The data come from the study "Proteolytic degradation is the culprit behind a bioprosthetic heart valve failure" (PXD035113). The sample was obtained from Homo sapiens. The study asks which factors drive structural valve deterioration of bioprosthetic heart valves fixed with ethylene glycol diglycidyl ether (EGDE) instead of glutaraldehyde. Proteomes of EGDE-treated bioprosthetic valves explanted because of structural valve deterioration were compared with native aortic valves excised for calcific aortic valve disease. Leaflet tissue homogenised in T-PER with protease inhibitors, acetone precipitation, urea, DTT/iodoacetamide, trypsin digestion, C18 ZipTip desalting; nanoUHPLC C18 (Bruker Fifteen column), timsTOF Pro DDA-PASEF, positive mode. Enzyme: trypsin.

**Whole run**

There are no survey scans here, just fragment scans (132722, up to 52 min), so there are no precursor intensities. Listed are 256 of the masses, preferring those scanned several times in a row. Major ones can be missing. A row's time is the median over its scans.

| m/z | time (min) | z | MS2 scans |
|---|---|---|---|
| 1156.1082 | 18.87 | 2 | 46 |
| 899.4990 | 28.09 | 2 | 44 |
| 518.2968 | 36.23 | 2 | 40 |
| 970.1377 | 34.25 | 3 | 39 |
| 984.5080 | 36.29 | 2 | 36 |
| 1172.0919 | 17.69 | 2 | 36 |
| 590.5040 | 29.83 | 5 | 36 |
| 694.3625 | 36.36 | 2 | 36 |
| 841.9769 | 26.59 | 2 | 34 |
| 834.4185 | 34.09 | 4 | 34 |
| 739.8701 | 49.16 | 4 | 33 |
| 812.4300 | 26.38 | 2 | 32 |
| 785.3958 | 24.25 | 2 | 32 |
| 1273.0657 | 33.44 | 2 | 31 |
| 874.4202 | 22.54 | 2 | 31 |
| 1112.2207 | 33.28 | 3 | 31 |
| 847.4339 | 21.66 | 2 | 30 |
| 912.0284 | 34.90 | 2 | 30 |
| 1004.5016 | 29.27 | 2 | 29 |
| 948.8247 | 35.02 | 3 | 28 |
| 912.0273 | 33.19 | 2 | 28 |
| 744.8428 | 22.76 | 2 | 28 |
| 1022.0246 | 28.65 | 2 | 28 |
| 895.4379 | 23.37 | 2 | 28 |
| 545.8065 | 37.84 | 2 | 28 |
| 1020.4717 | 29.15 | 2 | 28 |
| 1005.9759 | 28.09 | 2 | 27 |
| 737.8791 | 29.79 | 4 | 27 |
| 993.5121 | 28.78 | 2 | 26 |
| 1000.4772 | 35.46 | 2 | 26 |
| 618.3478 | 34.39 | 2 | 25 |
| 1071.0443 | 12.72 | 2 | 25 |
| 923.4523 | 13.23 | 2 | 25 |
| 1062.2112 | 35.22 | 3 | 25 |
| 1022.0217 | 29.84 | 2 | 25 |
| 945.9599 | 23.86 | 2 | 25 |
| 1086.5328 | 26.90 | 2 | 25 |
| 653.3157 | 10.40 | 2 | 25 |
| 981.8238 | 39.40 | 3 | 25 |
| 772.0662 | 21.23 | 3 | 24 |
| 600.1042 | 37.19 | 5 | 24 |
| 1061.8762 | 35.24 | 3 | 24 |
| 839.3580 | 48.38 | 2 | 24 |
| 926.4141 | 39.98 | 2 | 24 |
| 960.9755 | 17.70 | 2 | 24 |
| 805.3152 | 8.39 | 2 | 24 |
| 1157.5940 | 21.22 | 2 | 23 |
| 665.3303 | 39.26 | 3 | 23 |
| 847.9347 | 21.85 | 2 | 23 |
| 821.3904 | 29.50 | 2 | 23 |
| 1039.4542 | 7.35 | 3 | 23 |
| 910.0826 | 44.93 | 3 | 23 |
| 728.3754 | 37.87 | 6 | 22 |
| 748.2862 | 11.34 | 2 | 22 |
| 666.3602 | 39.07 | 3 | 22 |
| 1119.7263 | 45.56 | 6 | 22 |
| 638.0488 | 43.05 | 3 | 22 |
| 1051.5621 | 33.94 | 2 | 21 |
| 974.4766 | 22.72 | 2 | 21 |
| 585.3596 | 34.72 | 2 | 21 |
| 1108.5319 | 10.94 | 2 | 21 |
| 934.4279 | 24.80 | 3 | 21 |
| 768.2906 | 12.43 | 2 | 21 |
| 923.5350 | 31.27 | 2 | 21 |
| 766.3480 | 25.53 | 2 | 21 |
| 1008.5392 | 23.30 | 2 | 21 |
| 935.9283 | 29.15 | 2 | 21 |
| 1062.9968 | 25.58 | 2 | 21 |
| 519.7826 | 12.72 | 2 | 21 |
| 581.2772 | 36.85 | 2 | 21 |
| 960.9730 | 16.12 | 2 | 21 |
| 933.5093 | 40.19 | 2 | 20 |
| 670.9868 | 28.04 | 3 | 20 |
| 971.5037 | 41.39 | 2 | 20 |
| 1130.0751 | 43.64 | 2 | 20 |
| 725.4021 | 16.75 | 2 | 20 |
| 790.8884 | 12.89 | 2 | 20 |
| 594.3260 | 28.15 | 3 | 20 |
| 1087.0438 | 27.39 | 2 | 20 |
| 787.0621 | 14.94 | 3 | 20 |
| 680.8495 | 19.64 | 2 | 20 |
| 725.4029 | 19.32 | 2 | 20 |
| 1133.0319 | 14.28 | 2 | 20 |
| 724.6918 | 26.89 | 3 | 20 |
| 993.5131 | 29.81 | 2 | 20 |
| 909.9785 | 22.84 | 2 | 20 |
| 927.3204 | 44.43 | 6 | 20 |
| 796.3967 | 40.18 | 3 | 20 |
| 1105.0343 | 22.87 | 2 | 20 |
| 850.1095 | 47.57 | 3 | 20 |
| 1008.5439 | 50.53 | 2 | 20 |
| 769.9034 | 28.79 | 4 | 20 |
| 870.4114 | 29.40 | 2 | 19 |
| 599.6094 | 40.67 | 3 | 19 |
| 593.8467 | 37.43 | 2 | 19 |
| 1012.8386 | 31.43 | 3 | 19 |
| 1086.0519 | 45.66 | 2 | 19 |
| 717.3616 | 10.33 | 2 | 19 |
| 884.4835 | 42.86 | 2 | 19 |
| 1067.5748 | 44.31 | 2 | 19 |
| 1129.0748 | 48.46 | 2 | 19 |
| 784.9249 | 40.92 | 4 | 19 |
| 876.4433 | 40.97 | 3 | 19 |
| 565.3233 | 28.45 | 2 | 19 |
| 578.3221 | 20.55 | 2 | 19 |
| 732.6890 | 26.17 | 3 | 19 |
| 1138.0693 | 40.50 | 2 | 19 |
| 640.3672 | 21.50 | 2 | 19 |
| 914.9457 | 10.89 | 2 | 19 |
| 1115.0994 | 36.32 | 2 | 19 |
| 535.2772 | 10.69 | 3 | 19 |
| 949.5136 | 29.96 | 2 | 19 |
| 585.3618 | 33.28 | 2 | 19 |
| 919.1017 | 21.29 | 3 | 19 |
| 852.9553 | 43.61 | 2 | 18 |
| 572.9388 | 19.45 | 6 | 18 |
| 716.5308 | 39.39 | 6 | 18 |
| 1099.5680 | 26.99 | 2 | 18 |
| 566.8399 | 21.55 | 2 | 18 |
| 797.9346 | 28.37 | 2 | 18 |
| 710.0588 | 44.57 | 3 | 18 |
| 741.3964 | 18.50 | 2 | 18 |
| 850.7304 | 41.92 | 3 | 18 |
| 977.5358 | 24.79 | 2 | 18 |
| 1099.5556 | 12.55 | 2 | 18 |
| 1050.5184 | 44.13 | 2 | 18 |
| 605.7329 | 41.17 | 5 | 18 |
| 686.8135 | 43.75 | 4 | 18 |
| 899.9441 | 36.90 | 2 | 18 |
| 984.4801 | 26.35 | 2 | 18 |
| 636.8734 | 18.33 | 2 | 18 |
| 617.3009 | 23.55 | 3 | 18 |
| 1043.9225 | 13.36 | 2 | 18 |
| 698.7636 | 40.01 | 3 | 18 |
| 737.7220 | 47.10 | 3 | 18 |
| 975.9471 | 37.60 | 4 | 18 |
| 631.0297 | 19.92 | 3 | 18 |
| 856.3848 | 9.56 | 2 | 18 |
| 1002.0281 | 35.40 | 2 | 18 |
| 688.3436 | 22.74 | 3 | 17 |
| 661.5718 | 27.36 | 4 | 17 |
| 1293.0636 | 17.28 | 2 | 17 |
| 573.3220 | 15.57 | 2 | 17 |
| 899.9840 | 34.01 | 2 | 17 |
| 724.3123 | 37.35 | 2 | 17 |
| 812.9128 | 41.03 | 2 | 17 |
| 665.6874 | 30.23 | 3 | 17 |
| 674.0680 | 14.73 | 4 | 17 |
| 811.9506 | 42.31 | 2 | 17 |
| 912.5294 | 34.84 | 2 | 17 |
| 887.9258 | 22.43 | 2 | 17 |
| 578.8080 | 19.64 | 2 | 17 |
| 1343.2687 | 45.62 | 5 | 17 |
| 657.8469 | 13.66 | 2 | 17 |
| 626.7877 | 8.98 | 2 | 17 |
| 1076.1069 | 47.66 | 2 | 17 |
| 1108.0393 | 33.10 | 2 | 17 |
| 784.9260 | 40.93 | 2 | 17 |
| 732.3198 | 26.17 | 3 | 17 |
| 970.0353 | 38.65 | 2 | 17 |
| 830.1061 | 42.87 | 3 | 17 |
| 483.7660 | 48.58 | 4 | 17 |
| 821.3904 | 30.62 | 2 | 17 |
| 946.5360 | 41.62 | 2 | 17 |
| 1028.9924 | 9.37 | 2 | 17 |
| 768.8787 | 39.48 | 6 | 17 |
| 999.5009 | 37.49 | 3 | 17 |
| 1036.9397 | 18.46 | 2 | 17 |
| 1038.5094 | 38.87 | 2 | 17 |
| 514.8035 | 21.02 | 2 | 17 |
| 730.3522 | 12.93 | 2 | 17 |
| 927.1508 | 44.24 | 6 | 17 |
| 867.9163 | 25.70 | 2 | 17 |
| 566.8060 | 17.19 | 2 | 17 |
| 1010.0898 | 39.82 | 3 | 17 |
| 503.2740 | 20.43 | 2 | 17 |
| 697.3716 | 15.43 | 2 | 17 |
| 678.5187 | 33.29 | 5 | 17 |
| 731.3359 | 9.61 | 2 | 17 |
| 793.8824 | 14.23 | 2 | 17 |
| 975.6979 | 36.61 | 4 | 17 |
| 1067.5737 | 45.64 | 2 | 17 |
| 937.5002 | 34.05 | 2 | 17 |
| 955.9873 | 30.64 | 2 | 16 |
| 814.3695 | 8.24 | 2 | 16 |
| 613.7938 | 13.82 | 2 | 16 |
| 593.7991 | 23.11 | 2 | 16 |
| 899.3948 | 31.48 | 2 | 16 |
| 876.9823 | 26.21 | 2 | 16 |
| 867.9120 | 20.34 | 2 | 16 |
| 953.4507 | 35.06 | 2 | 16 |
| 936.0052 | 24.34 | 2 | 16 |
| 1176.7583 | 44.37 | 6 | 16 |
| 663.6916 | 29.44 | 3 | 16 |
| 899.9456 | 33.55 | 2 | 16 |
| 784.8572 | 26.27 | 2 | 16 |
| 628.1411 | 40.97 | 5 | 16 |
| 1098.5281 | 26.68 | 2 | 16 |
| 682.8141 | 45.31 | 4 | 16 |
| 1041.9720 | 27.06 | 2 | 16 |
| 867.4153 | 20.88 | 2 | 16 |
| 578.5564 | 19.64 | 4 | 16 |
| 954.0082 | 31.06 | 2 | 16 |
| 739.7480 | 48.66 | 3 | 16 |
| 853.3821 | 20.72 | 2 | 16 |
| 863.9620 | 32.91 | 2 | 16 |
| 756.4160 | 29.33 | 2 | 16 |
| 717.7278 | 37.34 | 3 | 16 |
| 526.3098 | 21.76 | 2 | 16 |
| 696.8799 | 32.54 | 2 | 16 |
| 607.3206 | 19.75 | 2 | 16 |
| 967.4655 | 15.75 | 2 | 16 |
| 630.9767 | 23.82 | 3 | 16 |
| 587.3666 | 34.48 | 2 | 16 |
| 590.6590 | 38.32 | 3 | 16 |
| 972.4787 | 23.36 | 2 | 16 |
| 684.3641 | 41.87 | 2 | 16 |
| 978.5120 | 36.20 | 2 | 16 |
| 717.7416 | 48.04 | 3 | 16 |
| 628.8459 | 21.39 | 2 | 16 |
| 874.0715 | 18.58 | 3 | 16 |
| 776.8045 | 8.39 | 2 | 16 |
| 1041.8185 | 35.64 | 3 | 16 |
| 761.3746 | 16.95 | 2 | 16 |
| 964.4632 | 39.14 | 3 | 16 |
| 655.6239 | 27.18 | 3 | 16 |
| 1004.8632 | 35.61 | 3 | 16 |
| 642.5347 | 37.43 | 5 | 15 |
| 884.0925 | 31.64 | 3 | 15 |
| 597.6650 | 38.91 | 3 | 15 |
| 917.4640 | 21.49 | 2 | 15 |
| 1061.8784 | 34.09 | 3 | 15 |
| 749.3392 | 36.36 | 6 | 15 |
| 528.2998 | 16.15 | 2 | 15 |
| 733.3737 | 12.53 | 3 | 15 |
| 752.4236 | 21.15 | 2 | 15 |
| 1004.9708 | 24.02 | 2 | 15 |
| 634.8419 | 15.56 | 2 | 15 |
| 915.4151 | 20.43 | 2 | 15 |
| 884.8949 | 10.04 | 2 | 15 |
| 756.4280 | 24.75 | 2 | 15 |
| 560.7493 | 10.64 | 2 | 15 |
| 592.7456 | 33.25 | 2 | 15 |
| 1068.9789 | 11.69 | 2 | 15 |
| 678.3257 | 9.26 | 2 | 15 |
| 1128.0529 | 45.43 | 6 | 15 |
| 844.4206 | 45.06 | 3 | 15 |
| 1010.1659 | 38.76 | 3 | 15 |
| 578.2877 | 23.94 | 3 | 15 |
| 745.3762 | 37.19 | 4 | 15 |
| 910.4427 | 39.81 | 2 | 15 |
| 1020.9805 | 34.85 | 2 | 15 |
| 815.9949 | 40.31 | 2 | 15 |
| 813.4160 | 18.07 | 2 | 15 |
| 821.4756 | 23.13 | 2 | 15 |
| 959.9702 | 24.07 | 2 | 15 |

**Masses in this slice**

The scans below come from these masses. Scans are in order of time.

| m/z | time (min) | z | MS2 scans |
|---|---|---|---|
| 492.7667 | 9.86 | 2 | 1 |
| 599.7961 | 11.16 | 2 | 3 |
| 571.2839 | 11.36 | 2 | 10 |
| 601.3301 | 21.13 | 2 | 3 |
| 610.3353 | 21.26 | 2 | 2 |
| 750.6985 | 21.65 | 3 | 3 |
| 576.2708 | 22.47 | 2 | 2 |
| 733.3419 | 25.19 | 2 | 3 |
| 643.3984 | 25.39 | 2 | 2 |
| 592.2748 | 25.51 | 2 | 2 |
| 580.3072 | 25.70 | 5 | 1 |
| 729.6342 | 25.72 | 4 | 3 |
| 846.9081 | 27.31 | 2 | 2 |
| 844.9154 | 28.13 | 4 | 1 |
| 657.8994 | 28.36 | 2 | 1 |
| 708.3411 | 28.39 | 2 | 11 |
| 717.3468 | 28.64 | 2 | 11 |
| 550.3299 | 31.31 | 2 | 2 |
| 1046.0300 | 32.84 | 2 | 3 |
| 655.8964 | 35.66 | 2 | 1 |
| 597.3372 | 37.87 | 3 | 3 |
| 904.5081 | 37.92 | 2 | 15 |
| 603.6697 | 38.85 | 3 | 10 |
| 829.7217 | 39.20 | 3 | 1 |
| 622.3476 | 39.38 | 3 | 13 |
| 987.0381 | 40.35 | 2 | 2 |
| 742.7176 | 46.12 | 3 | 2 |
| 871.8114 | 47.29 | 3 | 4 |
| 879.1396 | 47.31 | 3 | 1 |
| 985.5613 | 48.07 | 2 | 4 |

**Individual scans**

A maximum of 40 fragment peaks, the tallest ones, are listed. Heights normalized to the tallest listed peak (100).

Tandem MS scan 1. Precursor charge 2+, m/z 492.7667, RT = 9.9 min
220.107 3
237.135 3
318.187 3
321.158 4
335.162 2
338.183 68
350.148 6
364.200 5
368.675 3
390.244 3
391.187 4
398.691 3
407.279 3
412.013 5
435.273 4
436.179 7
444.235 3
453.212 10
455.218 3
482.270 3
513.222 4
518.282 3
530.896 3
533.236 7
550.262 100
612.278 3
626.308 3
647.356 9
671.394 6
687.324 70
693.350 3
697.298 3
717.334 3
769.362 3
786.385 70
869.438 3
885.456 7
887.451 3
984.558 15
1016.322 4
Candidate sequences:
1. VVVHPDYR | 99%
Fragment assignments:
* 237.14 = int. VH
* 321.16 = y2-NH3
* 335.16 = y5-H2O²⁺
* 338.18 = y2
* 350.15 = int. HPD
* 407.28 = a4
* 435.27 = b4
* 436.18 = y3-NH3
* 453.21 = y3
* 533.24 = y4-NH3
* 550.26 = y4
* 647.36 = b6
* 687.32 = y5
* 769.36 = y6-NH3
* 786.39 = y6
* 885.46 = y7

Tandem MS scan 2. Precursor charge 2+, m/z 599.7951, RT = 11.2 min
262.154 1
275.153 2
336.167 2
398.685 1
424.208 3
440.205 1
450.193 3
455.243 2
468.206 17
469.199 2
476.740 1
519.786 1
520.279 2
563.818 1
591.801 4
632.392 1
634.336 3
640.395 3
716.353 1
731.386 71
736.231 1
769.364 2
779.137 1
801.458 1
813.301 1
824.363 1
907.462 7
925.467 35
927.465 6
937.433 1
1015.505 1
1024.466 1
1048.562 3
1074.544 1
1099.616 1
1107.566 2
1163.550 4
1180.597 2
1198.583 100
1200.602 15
Candidate sequences:
1. C[Carbamidomethyl]LH[Carbamidomethyl]PC[Carbamidomethyl]VISR | 90%
Fragment assignments:
* 262.15 = y2
* 440.21 = a3
* 450.19 = b3-H2O
* 468.21 = b3
* 519.79 = y8²⁺
* 634.34 = y5
* 731.39 = y6
* 824.36 = b6
* 907.46 = y7-H2O
* 925.47 = y7
* 937.43 = b7
* 1024.47 = b8
* 1198.58 = parent

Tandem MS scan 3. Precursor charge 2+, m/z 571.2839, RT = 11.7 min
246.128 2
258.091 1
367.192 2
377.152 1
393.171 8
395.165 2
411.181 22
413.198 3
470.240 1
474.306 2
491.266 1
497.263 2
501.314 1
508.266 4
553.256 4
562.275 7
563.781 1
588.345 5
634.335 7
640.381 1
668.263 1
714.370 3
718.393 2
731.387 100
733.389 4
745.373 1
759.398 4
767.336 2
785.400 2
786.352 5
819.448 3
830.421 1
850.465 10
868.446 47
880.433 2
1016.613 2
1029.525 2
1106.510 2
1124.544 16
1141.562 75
Compared with scan 2, this peptide measures about 57.02 Da lighter. Recurring here: that scan's y5 and y6. Moved by the same mass, divided by the ion's charge: that scan's b3 to 411.18, b6 to 767.34, y7 to 868.45, y8²⁺ to 491.27.
Candidate sequences:
1. C[Carbamidomethyl]LHPC[Carbamidomethyl]VISR | 99%
Fragment assignments:
* 246.13 = a2
* 258.09 = int. PC[Carbamidomethyl]
* 393.17 = b3-H2O
* 411.18 = b3
* 470.24 = int. PC[Carbamidomethyl]VI
* 474.31 = y4
* 491.27 = y8²⁺
* 562.28 = parent-H2O²⁺
* 634.34 = y5
* 668.26 = b5
* 714.37 = y6-NH3
* 731.39 = y6
* 767.34 = b6
* 868.45 = y7
* 1141.56 = parent

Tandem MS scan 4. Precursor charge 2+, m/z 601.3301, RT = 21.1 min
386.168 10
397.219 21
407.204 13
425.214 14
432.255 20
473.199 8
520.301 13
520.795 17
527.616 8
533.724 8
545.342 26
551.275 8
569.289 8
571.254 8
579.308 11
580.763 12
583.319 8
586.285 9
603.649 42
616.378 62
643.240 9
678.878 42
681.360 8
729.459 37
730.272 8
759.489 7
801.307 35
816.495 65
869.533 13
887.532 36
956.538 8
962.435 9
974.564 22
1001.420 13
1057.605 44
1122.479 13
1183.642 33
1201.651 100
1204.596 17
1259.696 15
Candidate sequences:
1. SGT[Dehydrated]SASLAISGLR | 70%
2. S[Dehydrated]GTSASLAISGLR | 15%
The peaks do not settle the modification site.
Fragment assignments (best match):
* 386.17 = b5
* 432.26 = y4
* 473.20 = b6
* 520.30 = y11-H2O²⁺
* 520.80 = y11-NH3²⁺
* 545.34 = y5
* 586.29 = b7
* 616.38 = y6
* 729.46 = y7
* 816.50 = y8
* 887.53 = y9
* 974.56 = y10
* 1057.61 = y11
* 1201.65 = parent

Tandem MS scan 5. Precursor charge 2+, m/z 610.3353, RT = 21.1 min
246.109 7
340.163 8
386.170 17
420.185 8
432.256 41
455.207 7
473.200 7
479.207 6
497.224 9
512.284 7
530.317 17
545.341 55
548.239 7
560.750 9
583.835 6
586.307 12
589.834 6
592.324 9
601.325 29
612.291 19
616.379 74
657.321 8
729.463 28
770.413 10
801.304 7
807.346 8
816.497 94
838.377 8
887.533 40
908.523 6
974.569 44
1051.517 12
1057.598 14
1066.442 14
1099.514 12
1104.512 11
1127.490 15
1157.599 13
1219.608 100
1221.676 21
Candidate sequences:
1. SGTSASLAISGLR | 99%
Fragment assignments:
* 246.11 = b3
* 386.17 = b5-H2O
* 432.26 = y4
* 473.20 = b6-H2O
* 545.34 = y5
* 616.38 = y6
* 657.32 = b8-H2O
* 729.46 = y7
* 770.41 = b9-H2O
* 816.50 = y8
* 887.53 = y9
* 974.57 = y10
* 1057.60 = y11-H2O

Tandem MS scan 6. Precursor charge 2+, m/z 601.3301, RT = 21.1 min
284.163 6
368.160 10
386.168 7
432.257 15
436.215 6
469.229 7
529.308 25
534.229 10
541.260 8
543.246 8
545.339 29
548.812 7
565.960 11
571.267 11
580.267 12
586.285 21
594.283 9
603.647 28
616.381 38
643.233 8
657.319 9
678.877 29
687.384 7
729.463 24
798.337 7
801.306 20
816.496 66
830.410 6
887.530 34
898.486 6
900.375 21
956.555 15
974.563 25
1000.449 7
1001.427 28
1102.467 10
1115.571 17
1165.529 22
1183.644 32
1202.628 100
Candidate sequences:
1. SGT[Dehydrated]SASLAISGLR | 50%
2. SGTS[Dehydrated]ASLAISGLR | 25%
3. S[Dehydrated]GTSASLAISGLR | 10%
The peaks do not settle the modification site.
Fragment assignments (best match):
* 368.16 = b5-H2O
* 386.17 = b5
* 432.26 = y4
* 529.31 = y11²⁺
* 545.34 = y5
* 548.81 = y12-H2O²⁺
* 586.29 = b7
* 616.38 = y6
* 657.32 = b8
* 729.46 = y7
* 816.50 = y8
* 887.53 = y9
* 956.56 = y10-H2O
* 974.56 = y10

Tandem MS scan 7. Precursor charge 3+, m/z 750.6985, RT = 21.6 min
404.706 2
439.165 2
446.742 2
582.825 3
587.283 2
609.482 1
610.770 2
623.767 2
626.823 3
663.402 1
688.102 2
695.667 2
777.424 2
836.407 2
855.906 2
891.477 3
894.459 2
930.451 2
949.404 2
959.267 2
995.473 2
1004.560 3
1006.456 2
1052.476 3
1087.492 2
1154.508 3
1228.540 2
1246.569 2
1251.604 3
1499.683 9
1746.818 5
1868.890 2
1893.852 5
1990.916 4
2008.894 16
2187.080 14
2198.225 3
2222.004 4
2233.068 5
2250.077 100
Candidate sequences:
1. LKDM[Oxidation]GFQYSC[Carbamidomethyl]INDYRPVK | 99%
Fragment assignments:
* 623.77 = b10²⁺
* 777.42 = y6
* 836.41 = b7
* 891.48 = y7
* 1004.56 = y8
* 1052.48 = b17²⁺
* 1251.60 = y10
* 1746.82 = y14
* 1893.85 = y15
* 1990.92 = y16-H2O
* 2008.89 = y16
* 2250.08 = parent

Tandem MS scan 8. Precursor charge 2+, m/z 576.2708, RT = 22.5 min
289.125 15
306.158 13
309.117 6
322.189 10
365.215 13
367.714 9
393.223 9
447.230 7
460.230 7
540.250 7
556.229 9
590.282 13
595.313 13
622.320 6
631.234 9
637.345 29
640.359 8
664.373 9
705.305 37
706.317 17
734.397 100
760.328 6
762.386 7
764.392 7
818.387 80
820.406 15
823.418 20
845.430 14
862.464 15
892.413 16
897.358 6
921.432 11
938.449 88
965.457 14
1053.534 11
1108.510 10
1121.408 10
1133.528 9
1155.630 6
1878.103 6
Candidate sequences:
1. EC[Carbamidomethyl]QPPFAFR | 99%
Fragment assignments:
* 322.19 = y2
* 393.22 = y3
* 637.35 = y5
* 734.40 = y6
* 845.43 = y7-NH3
* 862.46 = y7

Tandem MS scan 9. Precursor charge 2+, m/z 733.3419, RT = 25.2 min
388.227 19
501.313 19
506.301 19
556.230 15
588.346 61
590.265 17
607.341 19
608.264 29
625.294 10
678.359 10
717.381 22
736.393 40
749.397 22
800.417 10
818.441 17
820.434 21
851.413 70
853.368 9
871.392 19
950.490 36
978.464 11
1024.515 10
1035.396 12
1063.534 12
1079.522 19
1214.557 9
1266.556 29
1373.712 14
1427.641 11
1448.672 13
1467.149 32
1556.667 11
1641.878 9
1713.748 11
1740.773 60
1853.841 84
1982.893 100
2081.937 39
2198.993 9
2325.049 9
Candidate sequences:
1. AEMADQAAAW[Dioxidation]LTR | 35%
Fragment assignments:
* 678.36 = y5
* 749.40 = y6
* 820.43 = y7
* 1063.53 = y9

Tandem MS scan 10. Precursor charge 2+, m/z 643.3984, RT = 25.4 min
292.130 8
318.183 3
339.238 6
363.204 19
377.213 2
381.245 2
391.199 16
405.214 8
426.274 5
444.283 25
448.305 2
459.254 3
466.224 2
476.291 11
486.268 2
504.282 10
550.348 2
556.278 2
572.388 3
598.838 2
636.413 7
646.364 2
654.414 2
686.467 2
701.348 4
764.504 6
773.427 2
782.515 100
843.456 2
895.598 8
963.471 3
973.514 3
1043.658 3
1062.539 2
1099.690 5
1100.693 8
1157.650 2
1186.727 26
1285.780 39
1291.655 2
Candidate sequences:
1. VSGFIPLKPTVK | 99%
Fragment assignments:
* 292.13 = int. SGF
* 318.18 = int. GFI
* 339.24 = int. PLK
* 363.20 = a4
* 391.20 = b4
* 405.21 = int. SGFI
* 426.27 = y4-H2O
* 444.28 = y4
* 448.31 = y8²⁺
* 476.29 = a5
* 486.27 = b5-H2O
* 504.28 = b5
* 550.35 = y10²⁺
* 636.41 = int. PLKPTV
* 764.50 = y7-H2O
* 782.52 = y7
* 895.60 = y8
* 1099.69 = y10
* 1186.73 = y11

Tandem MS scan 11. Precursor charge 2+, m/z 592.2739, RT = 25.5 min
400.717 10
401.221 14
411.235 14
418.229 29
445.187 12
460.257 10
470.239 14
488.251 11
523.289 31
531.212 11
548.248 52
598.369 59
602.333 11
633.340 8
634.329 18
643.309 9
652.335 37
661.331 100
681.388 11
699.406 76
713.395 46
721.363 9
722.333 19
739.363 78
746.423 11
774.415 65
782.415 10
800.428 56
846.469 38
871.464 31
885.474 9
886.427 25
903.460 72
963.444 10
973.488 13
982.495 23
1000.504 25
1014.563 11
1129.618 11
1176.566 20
Candidate sequences:
1. [Glu->pyro-Glu]-EWFSETFQK | 70%
Fragment assignments:
* 445.19 = b3
* 523.29 = y4
* 652.34 = y5
* 722.33 = y6-NH3
* 739.36 = y6
* 886.43 = y7

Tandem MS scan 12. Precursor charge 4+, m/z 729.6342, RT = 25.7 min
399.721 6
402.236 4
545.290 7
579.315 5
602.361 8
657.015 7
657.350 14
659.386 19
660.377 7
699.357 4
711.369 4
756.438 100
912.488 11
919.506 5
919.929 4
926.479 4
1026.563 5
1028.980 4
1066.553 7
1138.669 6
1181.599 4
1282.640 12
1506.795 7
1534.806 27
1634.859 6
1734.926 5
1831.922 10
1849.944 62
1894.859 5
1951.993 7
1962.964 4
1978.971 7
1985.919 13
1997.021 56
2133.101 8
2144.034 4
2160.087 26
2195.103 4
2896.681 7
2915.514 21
Candidate sequences:
1. KGPLQHHNLLVC[Carbamidomethyl]HVTDFYPGSIQVR | 90%
Fragment assignments:
* 399.72 = b7²⁺
* 545.29 = b14³⁺
* 602.36 = y5
* 659.39 = y6
* 756.44 = y7
* 912.49 = b8
* 919.51 = y8
* 1066.55 = y9
* 1138.67 = b10
* 1181.60 = y10
* 1282.64 = y11
* 1534.81 = b13
* 1734.93 = b15
* 1831.92 = b16-H2O
* 1849.94 = b16
* 1978.97 = b17-H2O
* 1997.02 = b17
* 2160.09 = b18
* 2915.51 = parent

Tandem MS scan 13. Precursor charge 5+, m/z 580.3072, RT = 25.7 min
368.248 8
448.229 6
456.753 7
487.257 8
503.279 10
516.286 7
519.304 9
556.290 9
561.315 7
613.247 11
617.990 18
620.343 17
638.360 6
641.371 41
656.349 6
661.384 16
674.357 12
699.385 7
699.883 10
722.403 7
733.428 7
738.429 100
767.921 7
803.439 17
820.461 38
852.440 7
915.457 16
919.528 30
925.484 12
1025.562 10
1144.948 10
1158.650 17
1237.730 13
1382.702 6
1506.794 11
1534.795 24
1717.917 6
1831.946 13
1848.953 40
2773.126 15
Candidate sequences:
1. KGPLQHHNLLVC[Carbamidomethyl]HVTDFYPGS[Dehydrated]IQVR | 35%
Fragment assignments:
* 448.23 = b8-NH3²⁺
* 456.75 = b8²⁺
* 561.32 = b10-NH3²⁺
* 641.37 = y6
* 661.38 = b6
* 699.39 = b12²⁺
* 699.88 = b12²⁺ isotope
* 738.43 = y7
* 767.92 = b13²⁺
* 925.48 = b16²⁺
* 1025.56 = b9
* 1237.73 = b11
* 1534.80 = b13
* 1717.92 = b15-NH3
* 1831.95 = b16-H2O

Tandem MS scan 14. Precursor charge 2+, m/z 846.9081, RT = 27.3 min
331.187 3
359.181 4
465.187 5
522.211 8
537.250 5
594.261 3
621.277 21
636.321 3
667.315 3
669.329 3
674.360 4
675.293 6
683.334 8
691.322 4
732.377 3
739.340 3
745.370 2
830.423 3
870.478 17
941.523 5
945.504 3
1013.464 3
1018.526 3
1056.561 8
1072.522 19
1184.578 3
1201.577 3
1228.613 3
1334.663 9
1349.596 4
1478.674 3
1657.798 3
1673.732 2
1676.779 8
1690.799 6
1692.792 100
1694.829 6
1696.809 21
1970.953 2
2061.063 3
Candidate sequences:
1. MGAVFMDAPVSGGVGAAR | 90%
Fragment assignments:
* 359.18 = b4
* 674.36 = y8
* 870.48 = y10
* 941.52 = y11
* 1056.56 = y12
* 1334.66 = y14

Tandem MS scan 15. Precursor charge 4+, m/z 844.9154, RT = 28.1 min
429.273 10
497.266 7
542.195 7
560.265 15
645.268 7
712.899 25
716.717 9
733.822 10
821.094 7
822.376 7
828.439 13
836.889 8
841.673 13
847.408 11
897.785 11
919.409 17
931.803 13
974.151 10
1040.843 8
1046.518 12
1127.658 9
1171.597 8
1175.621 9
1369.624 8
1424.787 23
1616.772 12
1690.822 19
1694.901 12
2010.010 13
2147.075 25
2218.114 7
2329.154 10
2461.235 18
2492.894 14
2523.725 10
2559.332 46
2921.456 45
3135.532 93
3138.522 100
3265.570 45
Candidate sequences:
1. LESEET[Dehydrated]M[Oxidation]VLEAHDAQGDVPVTVTVHDFPGKK | 10%
2. LES[Dehydrated]EETM[Oxidation]VLEAHDAQGDVPVTVTVHDFPGKK | 5%
3. LESEE[Dehydrated]TM[Oxidation]VLEAHDAQGDVPVTVTVHDFPGKK | 5%
4. LE[Dehydrated]SEETM[Oxidation]VLEAHDAQGDVPVTVTVHDFPGKK | 5%
The peaks do not settle the modification site.
Fragment assignments (best match):
* 712.90 = y13²⁺
* 828.44 = y7
* 1424.79 = y13
* 2010.01 = y19
* 2147.08 = y20
* 2218.11 = y21
* 2329.15 = y22-H2O
* 2559.33 = y24

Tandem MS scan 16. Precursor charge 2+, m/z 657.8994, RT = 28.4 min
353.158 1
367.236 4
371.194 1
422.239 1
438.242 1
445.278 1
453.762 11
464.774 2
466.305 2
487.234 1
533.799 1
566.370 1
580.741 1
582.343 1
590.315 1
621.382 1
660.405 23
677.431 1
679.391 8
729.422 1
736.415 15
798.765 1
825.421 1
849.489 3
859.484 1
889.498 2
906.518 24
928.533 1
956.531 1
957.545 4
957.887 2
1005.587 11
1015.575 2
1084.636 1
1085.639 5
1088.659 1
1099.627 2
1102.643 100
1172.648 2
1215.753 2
Candidate sequences:
1. VIPVGIGPHANLK | 99%
Fragment assignments:
* 367.24 = int. IPVG
* 445.28 = y4
* 453.76 = y9²⁺
* 466.31 = b5
* 582.34 = y5
* 679.39 = y6
* 736.42 = y7
* 849.49 = y8
* 889.50 = y9-NH3
* 906.52 = y9
* 1005.59 = y10
* 1102.64 = y11

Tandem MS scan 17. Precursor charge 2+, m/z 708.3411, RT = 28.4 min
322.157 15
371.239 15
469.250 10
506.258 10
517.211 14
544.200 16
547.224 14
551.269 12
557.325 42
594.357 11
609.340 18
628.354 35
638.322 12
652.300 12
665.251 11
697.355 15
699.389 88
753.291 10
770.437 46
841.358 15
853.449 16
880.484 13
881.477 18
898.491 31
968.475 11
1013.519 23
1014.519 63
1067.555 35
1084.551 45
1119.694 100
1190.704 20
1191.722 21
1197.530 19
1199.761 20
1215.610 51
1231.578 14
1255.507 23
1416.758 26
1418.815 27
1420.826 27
Candidate sequences:
1. AEMADQAAAWLT[Dehydrated]R | 85%
Fragment assignments:
* 371.24 = y3
* 557.33 = y4
* 628.35 = y5
* 699.39 = y6
* 770.44 = y7
* 841.36 = b9-H2O
* 880.48 = y8-H2O
* 881.48 = y8-NH3
* 898.49 = y8
* 1013.52 = y9
* 1084.55 = y10
* 1215.61 = y11

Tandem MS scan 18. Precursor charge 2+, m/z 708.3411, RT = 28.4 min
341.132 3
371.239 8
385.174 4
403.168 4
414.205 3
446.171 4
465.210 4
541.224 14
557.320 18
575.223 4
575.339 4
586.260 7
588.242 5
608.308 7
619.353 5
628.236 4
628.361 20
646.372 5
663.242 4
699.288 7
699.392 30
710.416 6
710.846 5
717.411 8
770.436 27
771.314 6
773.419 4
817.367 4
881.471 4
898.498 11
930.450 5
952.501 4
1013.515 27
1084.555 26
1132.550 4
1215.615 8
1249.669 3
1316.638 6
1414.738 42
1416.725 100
Same neutral mass and time as scan 17, whose y4, y5, y6, y7, y8, y9, y10 and y11 recur. So it is probably the same peptide, although on its own this scan gives no match.
Candidate sequences: not identified

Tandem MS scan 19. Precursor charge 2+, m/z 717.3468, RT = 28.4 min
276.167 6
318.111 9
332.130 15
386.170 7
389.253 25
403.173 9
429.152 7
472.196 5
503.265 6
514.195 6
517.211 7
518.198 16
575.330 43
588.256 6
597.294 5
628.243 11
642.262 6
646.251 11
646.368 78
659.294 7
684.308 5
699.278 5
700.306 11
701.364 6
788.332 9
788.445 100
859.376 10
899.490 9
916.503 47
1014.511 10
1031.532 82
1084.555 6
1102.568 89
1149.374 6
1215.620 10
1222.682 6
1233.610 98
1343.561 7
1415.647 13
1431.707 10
Compared with scan 17, this peptide measures about 18.01 Da heavier. Shifted by that mass: scan 17's y3 to 389.25, y4 to 575.33, y5 to 646.37, y7 to 788.45, y8 to 916.50.
Candidate sequences:
1. AEMADQAAAWLTR | 99%
Fragment assignments:
* 276.17 = y2
* 318.11 = int. MAD
* 332.13 = b3
* 386.17 = int. ADQA
* 389.25 = y3
* 518.20 = b5
* 575.33 = y4
* 628.24 = b6-H2O
* 646.25 = b6
* 646.37 = y5
* 699.28 = b7-H2O
* 788.33 = b8
* 788.45 = y7
* 859.38 = b9
* 899.49 = y8-NH3
* 916.50 = y8
* 1014.51 = y9-NH3
* 1031.53 = y9
* 1084.56 = y10-H2O
* 1102.57 = y10
* 1233.61 = y11

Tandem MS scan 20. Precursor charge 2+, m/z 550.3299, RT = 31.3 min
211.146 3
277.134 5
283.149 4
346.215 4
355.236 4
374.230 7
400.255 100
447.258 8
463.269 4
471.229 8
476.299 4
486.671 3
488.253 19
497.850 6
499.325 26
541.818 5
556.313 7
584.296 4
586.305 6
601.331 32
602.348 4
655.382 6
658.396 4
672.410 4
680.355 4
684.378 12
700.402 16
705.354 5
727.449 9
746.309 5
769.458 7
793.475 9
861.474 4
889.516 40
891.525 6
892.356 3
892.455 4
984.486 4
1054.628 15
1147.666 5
Candidate sequences: no confident match

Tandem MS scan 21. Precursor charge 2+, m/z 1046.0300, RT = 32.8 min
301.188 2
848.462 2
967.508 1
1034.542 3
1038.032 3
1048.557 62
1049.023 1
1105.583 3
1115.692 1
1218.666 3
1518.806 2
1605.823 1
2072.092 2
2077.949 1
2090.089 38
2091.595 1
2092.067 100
Candidate sequences:
1. M[Oxidation]SQGISSYLAWYQQKPGK isolated at M+3 | 90%
Fragment assignments:
* 301.19 = y3
* 848.46 = y7
* 1034.54 = y8
* 1105.58 = y9
* 1218.67 = y10

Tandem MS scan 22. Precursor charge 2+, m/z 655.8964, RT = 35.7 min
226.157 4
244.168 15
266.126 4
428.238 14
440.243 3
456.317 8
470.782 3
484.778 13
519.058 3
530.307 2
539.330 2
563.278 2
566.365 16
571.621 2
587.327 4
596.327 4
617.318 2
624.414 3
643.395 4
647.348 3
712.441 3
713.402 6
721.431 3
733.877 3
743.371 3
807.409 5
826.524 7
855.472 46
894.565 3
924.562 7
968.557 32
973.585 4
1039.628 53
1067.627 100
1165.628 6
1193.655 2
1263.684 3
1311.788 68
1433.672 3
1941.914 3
Candidate sequences:
1. PYRIPLDLVPK | 99%
Fragment assignments:
* 226.16 = y2-H2O
* 244.17 = y2
* 428.24 = b7²⁺
* 456.32 = y4
* 484.78 = b8²⁺
* 530.31 = b4
* 855.47 = b7
* 894.57 = y8
* 968.56 = b8
* 1039.63 = a9
* 1067.63 = b9

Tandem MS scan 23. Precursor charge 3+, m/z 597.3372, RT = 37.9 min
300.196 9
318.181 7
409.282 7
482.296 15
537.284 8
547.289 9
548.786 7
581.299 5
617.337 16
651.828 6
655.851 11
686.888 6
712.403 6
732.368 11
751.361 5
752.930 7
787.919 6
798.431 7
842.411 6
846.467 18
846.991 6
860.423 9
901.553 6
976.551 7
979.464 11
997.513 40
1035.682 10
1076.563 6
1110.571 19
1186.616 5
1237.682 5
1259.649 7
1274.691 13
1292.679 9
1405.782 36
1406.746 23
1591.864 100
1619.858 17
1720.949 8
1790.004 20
Candidate sequences:
1. VVS[Dehydrated]VLTVLHQDWLNGK | 60%
2. VVSVLT[Dehydrated]VLHQDWLNGK | 20%
The peaks do not settle the modification site.
Fragment assignments (best match):
* 318.18 = y3
* 617.34 = y5
* 655.85 = y11²⁺
* 732.37 = y6
* 752.93 = y13-H2O²⁺
* 787.92 = y14-NH3²⁺
* 842.41 = y7-H2O
* 860.42 = y7
* 979.46 = y8-H2O
* 1110.57 = y9
* 1292.68 = y11-H2O
* 1405.78 = y12-H2O
* 1406.75 = y12-NH3
* 1591.86 = y14
* 1790.00 = parent

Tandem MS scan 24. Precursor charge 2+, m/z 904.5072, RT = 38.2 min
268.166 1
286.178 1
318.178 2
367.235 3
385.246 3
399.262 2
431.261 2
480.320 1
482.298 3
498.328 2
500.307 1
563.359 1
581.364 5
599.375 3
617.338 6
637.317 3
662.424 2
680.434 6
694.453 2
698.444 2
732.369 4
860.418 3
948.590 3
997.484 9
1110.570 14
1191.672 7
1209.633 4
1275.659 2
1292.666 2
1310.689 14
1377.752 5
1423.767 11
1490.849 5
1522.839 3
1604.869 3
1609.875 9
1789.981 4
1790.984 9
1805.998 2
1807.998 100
Candidate sequences:
1. VVSVLTVLHQDWLNGK | 99%
Fragment assignments:
* 268.17 = b3-H2O
* 286.18 = b3
* 318.18 = y3
* 367.24 = b4-H2O
* 385.25 = b4
* 399.26 = int. VSVL
* 431.26 = y4
* 480.32 = b5-H2O
* 498.33 = b5
* 581.36 = b6-H2O
* 599.38 = b6
* 617.34 = y5
* 680.43 = b7-H2O
* 698.44 = b7
* 732.37 = y6
* 860.42 = y7
* 948.59 = b9
* 997.48 = y8
* 1110.57 = y9
* 1191.67 = b11
* 1209.63 = y10
* 1292.67 = y11-H2O
* 1310.69 = y11
* 1377.75 = b12
* 1423.77 = y12
* 1490.85 = b13
* 1522.84 = y13
* 1604.87 = b14
* 1609.88 = y14
* 1808.00 = parent

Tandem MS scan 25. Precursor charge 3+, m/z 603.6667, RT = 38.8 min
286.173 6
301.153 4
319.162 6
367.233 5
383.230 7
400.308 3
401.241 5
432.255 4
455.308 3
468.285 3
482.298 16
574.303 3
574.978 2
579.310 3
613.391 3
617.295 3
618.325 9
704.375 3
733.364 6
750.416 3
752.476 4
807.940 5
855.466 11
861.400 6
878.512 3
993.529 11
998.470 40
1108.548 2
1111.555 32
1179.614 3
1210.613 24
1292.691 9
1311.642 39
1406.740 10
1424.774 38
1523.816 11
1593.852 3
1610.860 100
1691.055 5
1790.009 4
Relative to scan 24, the neutral mass is about 0.98 Da heavier. Shared peaks include scan 24's b3. Moved by the same mass: scan 24's y3 to 319.16, y5 to 618.33, y6 to 733.36, y7 to 861.40, y8 to 998.47.
Candidate sequences:
1. VVSVLTVLHQDWLN[Deamidated]GK | 95%
Fragment assignments:
* 286.17 = b3
* 301.15 = y5-NH3²⁺
* 319.16 = y3
* 367.23 = b4-H2O
* 401.24 = int. SVLT
* 618.33 = y5
* 704.38 = y12-NH3²⁺
* 733.36 = y6
* 855.47 = y15²⁺
* 861.40 = y7
* 998.47 = y8
* 1111.56 = y9
* 1210.61 = y10
* 1406.74 = y12-H2O
* 1424.77 = y12
* 1523.82 = y13
* 1593.85 = y14-NH3
* 1610.86 = y14

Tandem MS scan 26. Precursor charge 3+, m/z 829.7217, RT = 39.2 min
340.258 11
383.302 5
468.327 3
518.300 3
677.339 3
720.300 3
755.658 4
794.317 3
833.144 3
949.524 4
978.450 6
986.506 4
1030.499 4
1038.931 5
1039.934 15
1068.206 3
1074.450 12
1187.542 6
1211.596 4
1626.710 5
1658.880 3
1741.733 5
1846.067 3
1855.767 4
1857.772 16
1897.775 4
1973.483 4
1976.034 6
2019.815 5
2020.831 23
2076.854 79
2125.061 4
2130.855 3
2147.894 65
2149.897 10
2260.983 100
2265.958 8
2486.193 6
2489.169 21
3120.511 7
Candidate sequences:
1. LLLAGYDDFNC[Carbamidomethyl]NIWDAMKGDR | 90%
Fragment assignments:
* 340.26 = b3
* 468.33 = b5
* 677.34 = y6
* 978.45 = y8
* 1038.93 = y17²⁺
* 1074.45 = y18²⁺
* 1187.54 = y20²⁺
* 1626.71 = y13
* 1741.73 = y14
* 2019.82 = y16
* 2076.85 = y17
* 2130.86 = y18-NH3
* 2147.89 = y18
* 2260.98 = y19

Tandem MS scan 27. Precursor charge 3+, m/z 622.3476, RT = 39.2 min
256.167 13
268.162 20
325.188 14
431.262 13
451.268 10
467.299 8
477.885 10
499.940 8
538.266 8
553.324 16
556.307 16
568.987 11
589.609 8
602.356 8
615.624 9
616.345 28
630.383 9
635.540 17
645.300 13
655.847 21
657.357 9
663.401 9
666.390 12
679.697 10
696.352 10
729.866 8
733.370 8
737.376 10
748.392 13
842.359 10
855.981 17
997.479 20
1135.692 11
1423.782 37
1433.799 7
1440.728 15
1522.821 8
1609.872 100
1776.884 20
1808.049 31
Candidate sequences:
1. [Carbamidomethyl]-VVSVLTVLHQDWLNGK | 35%
Fragment assignments:
* 256.17 = b2
* 325.19 = b3-H2O
* 431.26 = y4
* 451.27 = int. TVLH
* 616.35 = parent-H2O³⁺
* 655.85 = y11²⁺
* 997.48 = y8
* 1423.78 = y12
* 1522.82 = y13
* 1609.87 = y14

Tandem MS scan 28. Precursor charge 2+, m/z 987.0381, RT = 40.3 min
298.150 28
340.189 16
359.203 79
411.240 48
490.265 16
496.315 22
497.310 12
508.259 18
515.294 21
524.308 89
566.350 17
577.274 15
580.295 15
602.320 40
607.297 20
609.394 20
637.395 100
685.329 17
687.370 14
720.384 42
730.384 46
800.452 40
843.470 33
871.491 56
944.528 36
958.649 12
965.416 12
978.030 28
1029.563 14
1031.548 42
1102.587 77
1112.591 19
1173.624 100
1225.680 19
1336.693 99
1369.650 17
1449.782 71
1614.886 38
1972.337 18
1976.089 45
Candidate sequences:
1. APELLIYAASTLQSGVPSR | 99%
Fragment assignments:
* 340.19 = int. PEL
* 359.20 = y3
* 496.32 = a5
* 515.29 = y5
* 524.31 = b5
* 602.32 = y6
* 609.39 = a6
* 637.40 = b6
* 730.38 = y7
* 800.45 = b7
* 843.47 = y8
* 871.49 = b8
* 944.53 = y9
* 978.03 = parent-H2O²⁺
* 1029.56 = b10
* 1031.55 = y10
* 1102.59 = y11
* 1112.59 = b11-H2O
* 1173.62 = y12
* 1225.68 = b12-H2O
* 1336.69 = y13
* 1449.78 = y14
* 1614.89 = b16

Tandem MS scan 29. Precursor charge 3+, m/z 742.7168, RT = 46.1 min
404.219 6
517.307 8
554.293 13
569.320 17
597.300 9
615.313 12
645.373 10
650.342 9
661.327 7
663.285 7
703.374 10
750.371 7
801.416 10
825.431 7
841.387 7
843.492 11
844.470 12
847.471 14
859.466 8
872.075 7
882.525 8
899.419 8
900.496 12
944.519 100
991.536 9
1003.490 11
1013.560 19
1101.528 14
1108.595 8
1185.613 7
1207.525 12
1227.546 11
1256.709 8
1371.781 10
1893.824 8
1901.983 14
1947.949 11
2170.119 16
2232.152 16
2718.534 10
Candidate sequences:
1. NMYLTGLC[Carbamidomethyl]FLLGPTQLTQR | 90%
Fragment assignments:
* 404.22 = y3
* 517.31 = y4
* 645.37 = y5
* 663.29 = b6-NH3
* 900.50 = y8
* 1013.56 = y9
* 1256.71 = y11-NH3

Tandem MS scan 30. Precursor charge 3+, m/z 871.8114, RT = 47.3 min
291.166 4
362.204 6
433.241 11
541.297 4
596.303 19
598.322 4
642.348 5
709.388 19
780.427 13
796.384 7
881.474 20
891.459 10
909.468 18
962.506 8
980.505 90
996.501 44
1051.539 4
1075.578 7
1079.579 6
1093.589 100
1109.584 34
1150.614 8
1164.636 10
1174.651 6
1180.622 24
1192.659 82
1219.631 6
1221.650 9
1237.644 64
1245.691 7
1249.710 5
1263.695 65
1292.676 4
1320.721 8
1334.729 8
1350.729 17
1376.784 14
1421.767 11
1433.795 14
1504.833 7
Candidate sequences:
1. LHLETDSLALVALGALDTALYAAGSK | 99%
Fragment assignments:
* 291.17 = y3
* 362.20 = y4
* 433.24 = y5
* 596.30 = y6
* 709.39 = y7
* 780.43 = y8
* 796.38 = b7
* 881.47 = y9
* 891.46 = b8-H2O
* 909.47 = b8
* 980.51 = b9
* 996.50 = y10
* 1075.58 = b10-H2O
* 1093.59 = b10
* 1109.58 = y11
* 1174.65 = b11-H2O
* 1180.62 = y12
* 1192.66 = b11
* 1219.63 = y13-H2O
* 1237.64 = y13
* 1245.69 = b12-H2O
* 1263.70 = b12
* 1350.73 = y14
* 1376.78 = b13
* 1421.77 = y15
* 1433.80 = b14
* 1504.83 = b15

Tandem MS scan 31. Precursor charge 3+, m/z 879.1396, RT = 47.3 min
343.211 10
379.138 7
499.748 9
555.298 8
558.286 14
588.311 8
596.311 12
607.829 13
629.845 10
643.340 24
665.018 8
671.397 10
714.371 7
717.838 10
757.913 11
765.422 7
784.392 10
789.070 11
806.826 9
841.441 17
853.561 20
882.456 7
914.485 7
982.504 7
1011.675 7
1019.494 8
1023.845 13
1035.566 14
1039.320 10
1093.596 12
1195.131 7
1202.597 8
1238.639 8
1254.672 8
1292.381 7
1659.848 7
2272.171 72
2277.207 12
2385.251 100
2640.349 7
Candidate sequences: unknown

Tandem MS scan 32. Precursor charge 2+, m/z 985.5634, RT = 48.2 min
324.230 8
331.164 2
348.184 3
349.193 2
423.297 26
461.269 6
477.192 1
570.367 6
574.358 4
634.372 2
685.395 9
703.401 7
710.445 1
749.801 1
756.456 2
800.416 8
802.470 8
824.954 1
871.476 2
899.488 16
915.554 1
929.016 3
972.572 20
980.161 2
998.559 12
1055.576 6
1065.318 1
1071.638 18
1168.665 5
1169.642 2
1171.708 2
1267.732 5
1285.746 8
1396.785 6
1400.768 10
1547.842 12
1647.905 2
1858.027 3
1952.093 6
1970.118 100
Candidate sequences:
1. IPIVTSPYQIHFTKTPK | 40%
Fragment assignments:
* 324.23 = b3
* 423.30 = b4
* 574.36 = y5
* 703.40 = y6-H2O
* 871.48 = b8
* 929.02 = y16²⁺
* 1396.79 = b12
* 1547.84 = y13
* 1970.12 = parent

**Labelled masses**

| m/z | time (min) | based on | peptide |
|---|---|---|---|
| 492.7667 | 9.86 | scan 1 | VVVHPDYR |
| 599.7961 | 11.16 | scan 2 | C[Carbamidomethyl]LH[Carbamidomethyl]PC[Carbamidomethyl]VISR |
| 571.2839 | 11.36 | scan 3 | C[Carbamidomethyl]LHPC[Carbamidomethyl]VISR |
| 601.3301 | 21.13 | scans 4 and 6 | SGT[Dehydrated]SASLAISGLR (site uncertain) |
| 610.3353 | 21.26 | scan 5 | SGTSASLAISGLR |
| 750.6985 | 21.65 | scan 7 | LKDM[Oxidation]GFQYSC[Carbamidomethyl]INDYRPVK |
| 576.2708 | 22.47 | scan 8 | EC[Carbamidomethyl]QPPFAFR |
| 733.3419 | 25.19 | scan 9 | AEMADQAAAW[Dioxidation]LTR (only a guess) |
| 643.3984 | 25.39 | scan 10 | VSGFIPLKPTVK |
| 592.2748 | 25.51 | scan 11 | [Glu->pyro-Glu]-EWFSETFQK (uncertain) |
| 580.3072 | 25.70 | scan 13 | KGPLQHHNLLVC[Carbamidomethyl]HVTDFYPGS[Dehydrated]IQVR (only a guess) |
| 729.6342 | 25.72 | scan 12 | KGPLQHHNLLVC[Carbamidomethyl]HVTDFYPGSIQVR |
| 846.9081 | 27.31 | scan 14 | MGAVFMDAPVSGGVGAAR |
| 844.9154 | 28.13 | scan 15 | LESEET[Dehydrated]M[Oxidation]VLEAHDAQGDVPVTVTVHDFPGKK (only a guess) |
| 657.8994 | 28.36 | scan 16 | VIPVGIGPHANLK |
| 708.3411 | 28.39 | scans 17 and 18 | AEMADQAAAWLT[Dehydrated]R |
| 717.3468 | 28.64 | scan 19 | AEMADQAAAWLTR |
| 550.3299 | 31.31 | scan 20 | not assigned |
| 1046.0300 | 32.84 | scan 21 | M[Oxidation]SQGISSYLAWYQQKPGK isolated at M+3 |
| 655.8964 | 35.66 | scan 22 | PYRIPLDLVPK |
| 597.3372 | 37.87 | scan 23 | VVS[Dehydrated]VLTVLHQDWLNGK (uncertain) |
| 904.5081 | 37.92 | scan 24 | VVSVLTVLHQDWLNGK |
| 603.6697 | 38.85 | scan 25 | VVSVLTVLHQDWLN[Deamidated]GK |
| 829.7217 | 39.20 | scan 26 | LLLAGYDDFNC[Carbamidomethyl]NIWDAMKGDR |
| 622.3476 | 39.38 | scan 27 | [Carbamidomethyl]-VVSVLTVLHQDWLNGK (only a guess) |
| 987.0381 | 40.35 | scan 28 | APELLIYAASTLQSGVPSR |
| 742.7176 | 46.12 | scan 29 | NMYLTGLC[Carbamidomethyl]FLLGPTQLTQR |
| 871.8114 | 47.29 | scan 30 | LHLETDSLALVALGALDTALYAAGSK |
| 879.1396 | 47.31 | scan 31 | not assigned |
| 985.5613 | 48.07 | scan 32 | IPIVTSPYQIHFTKTPK (only a guess) |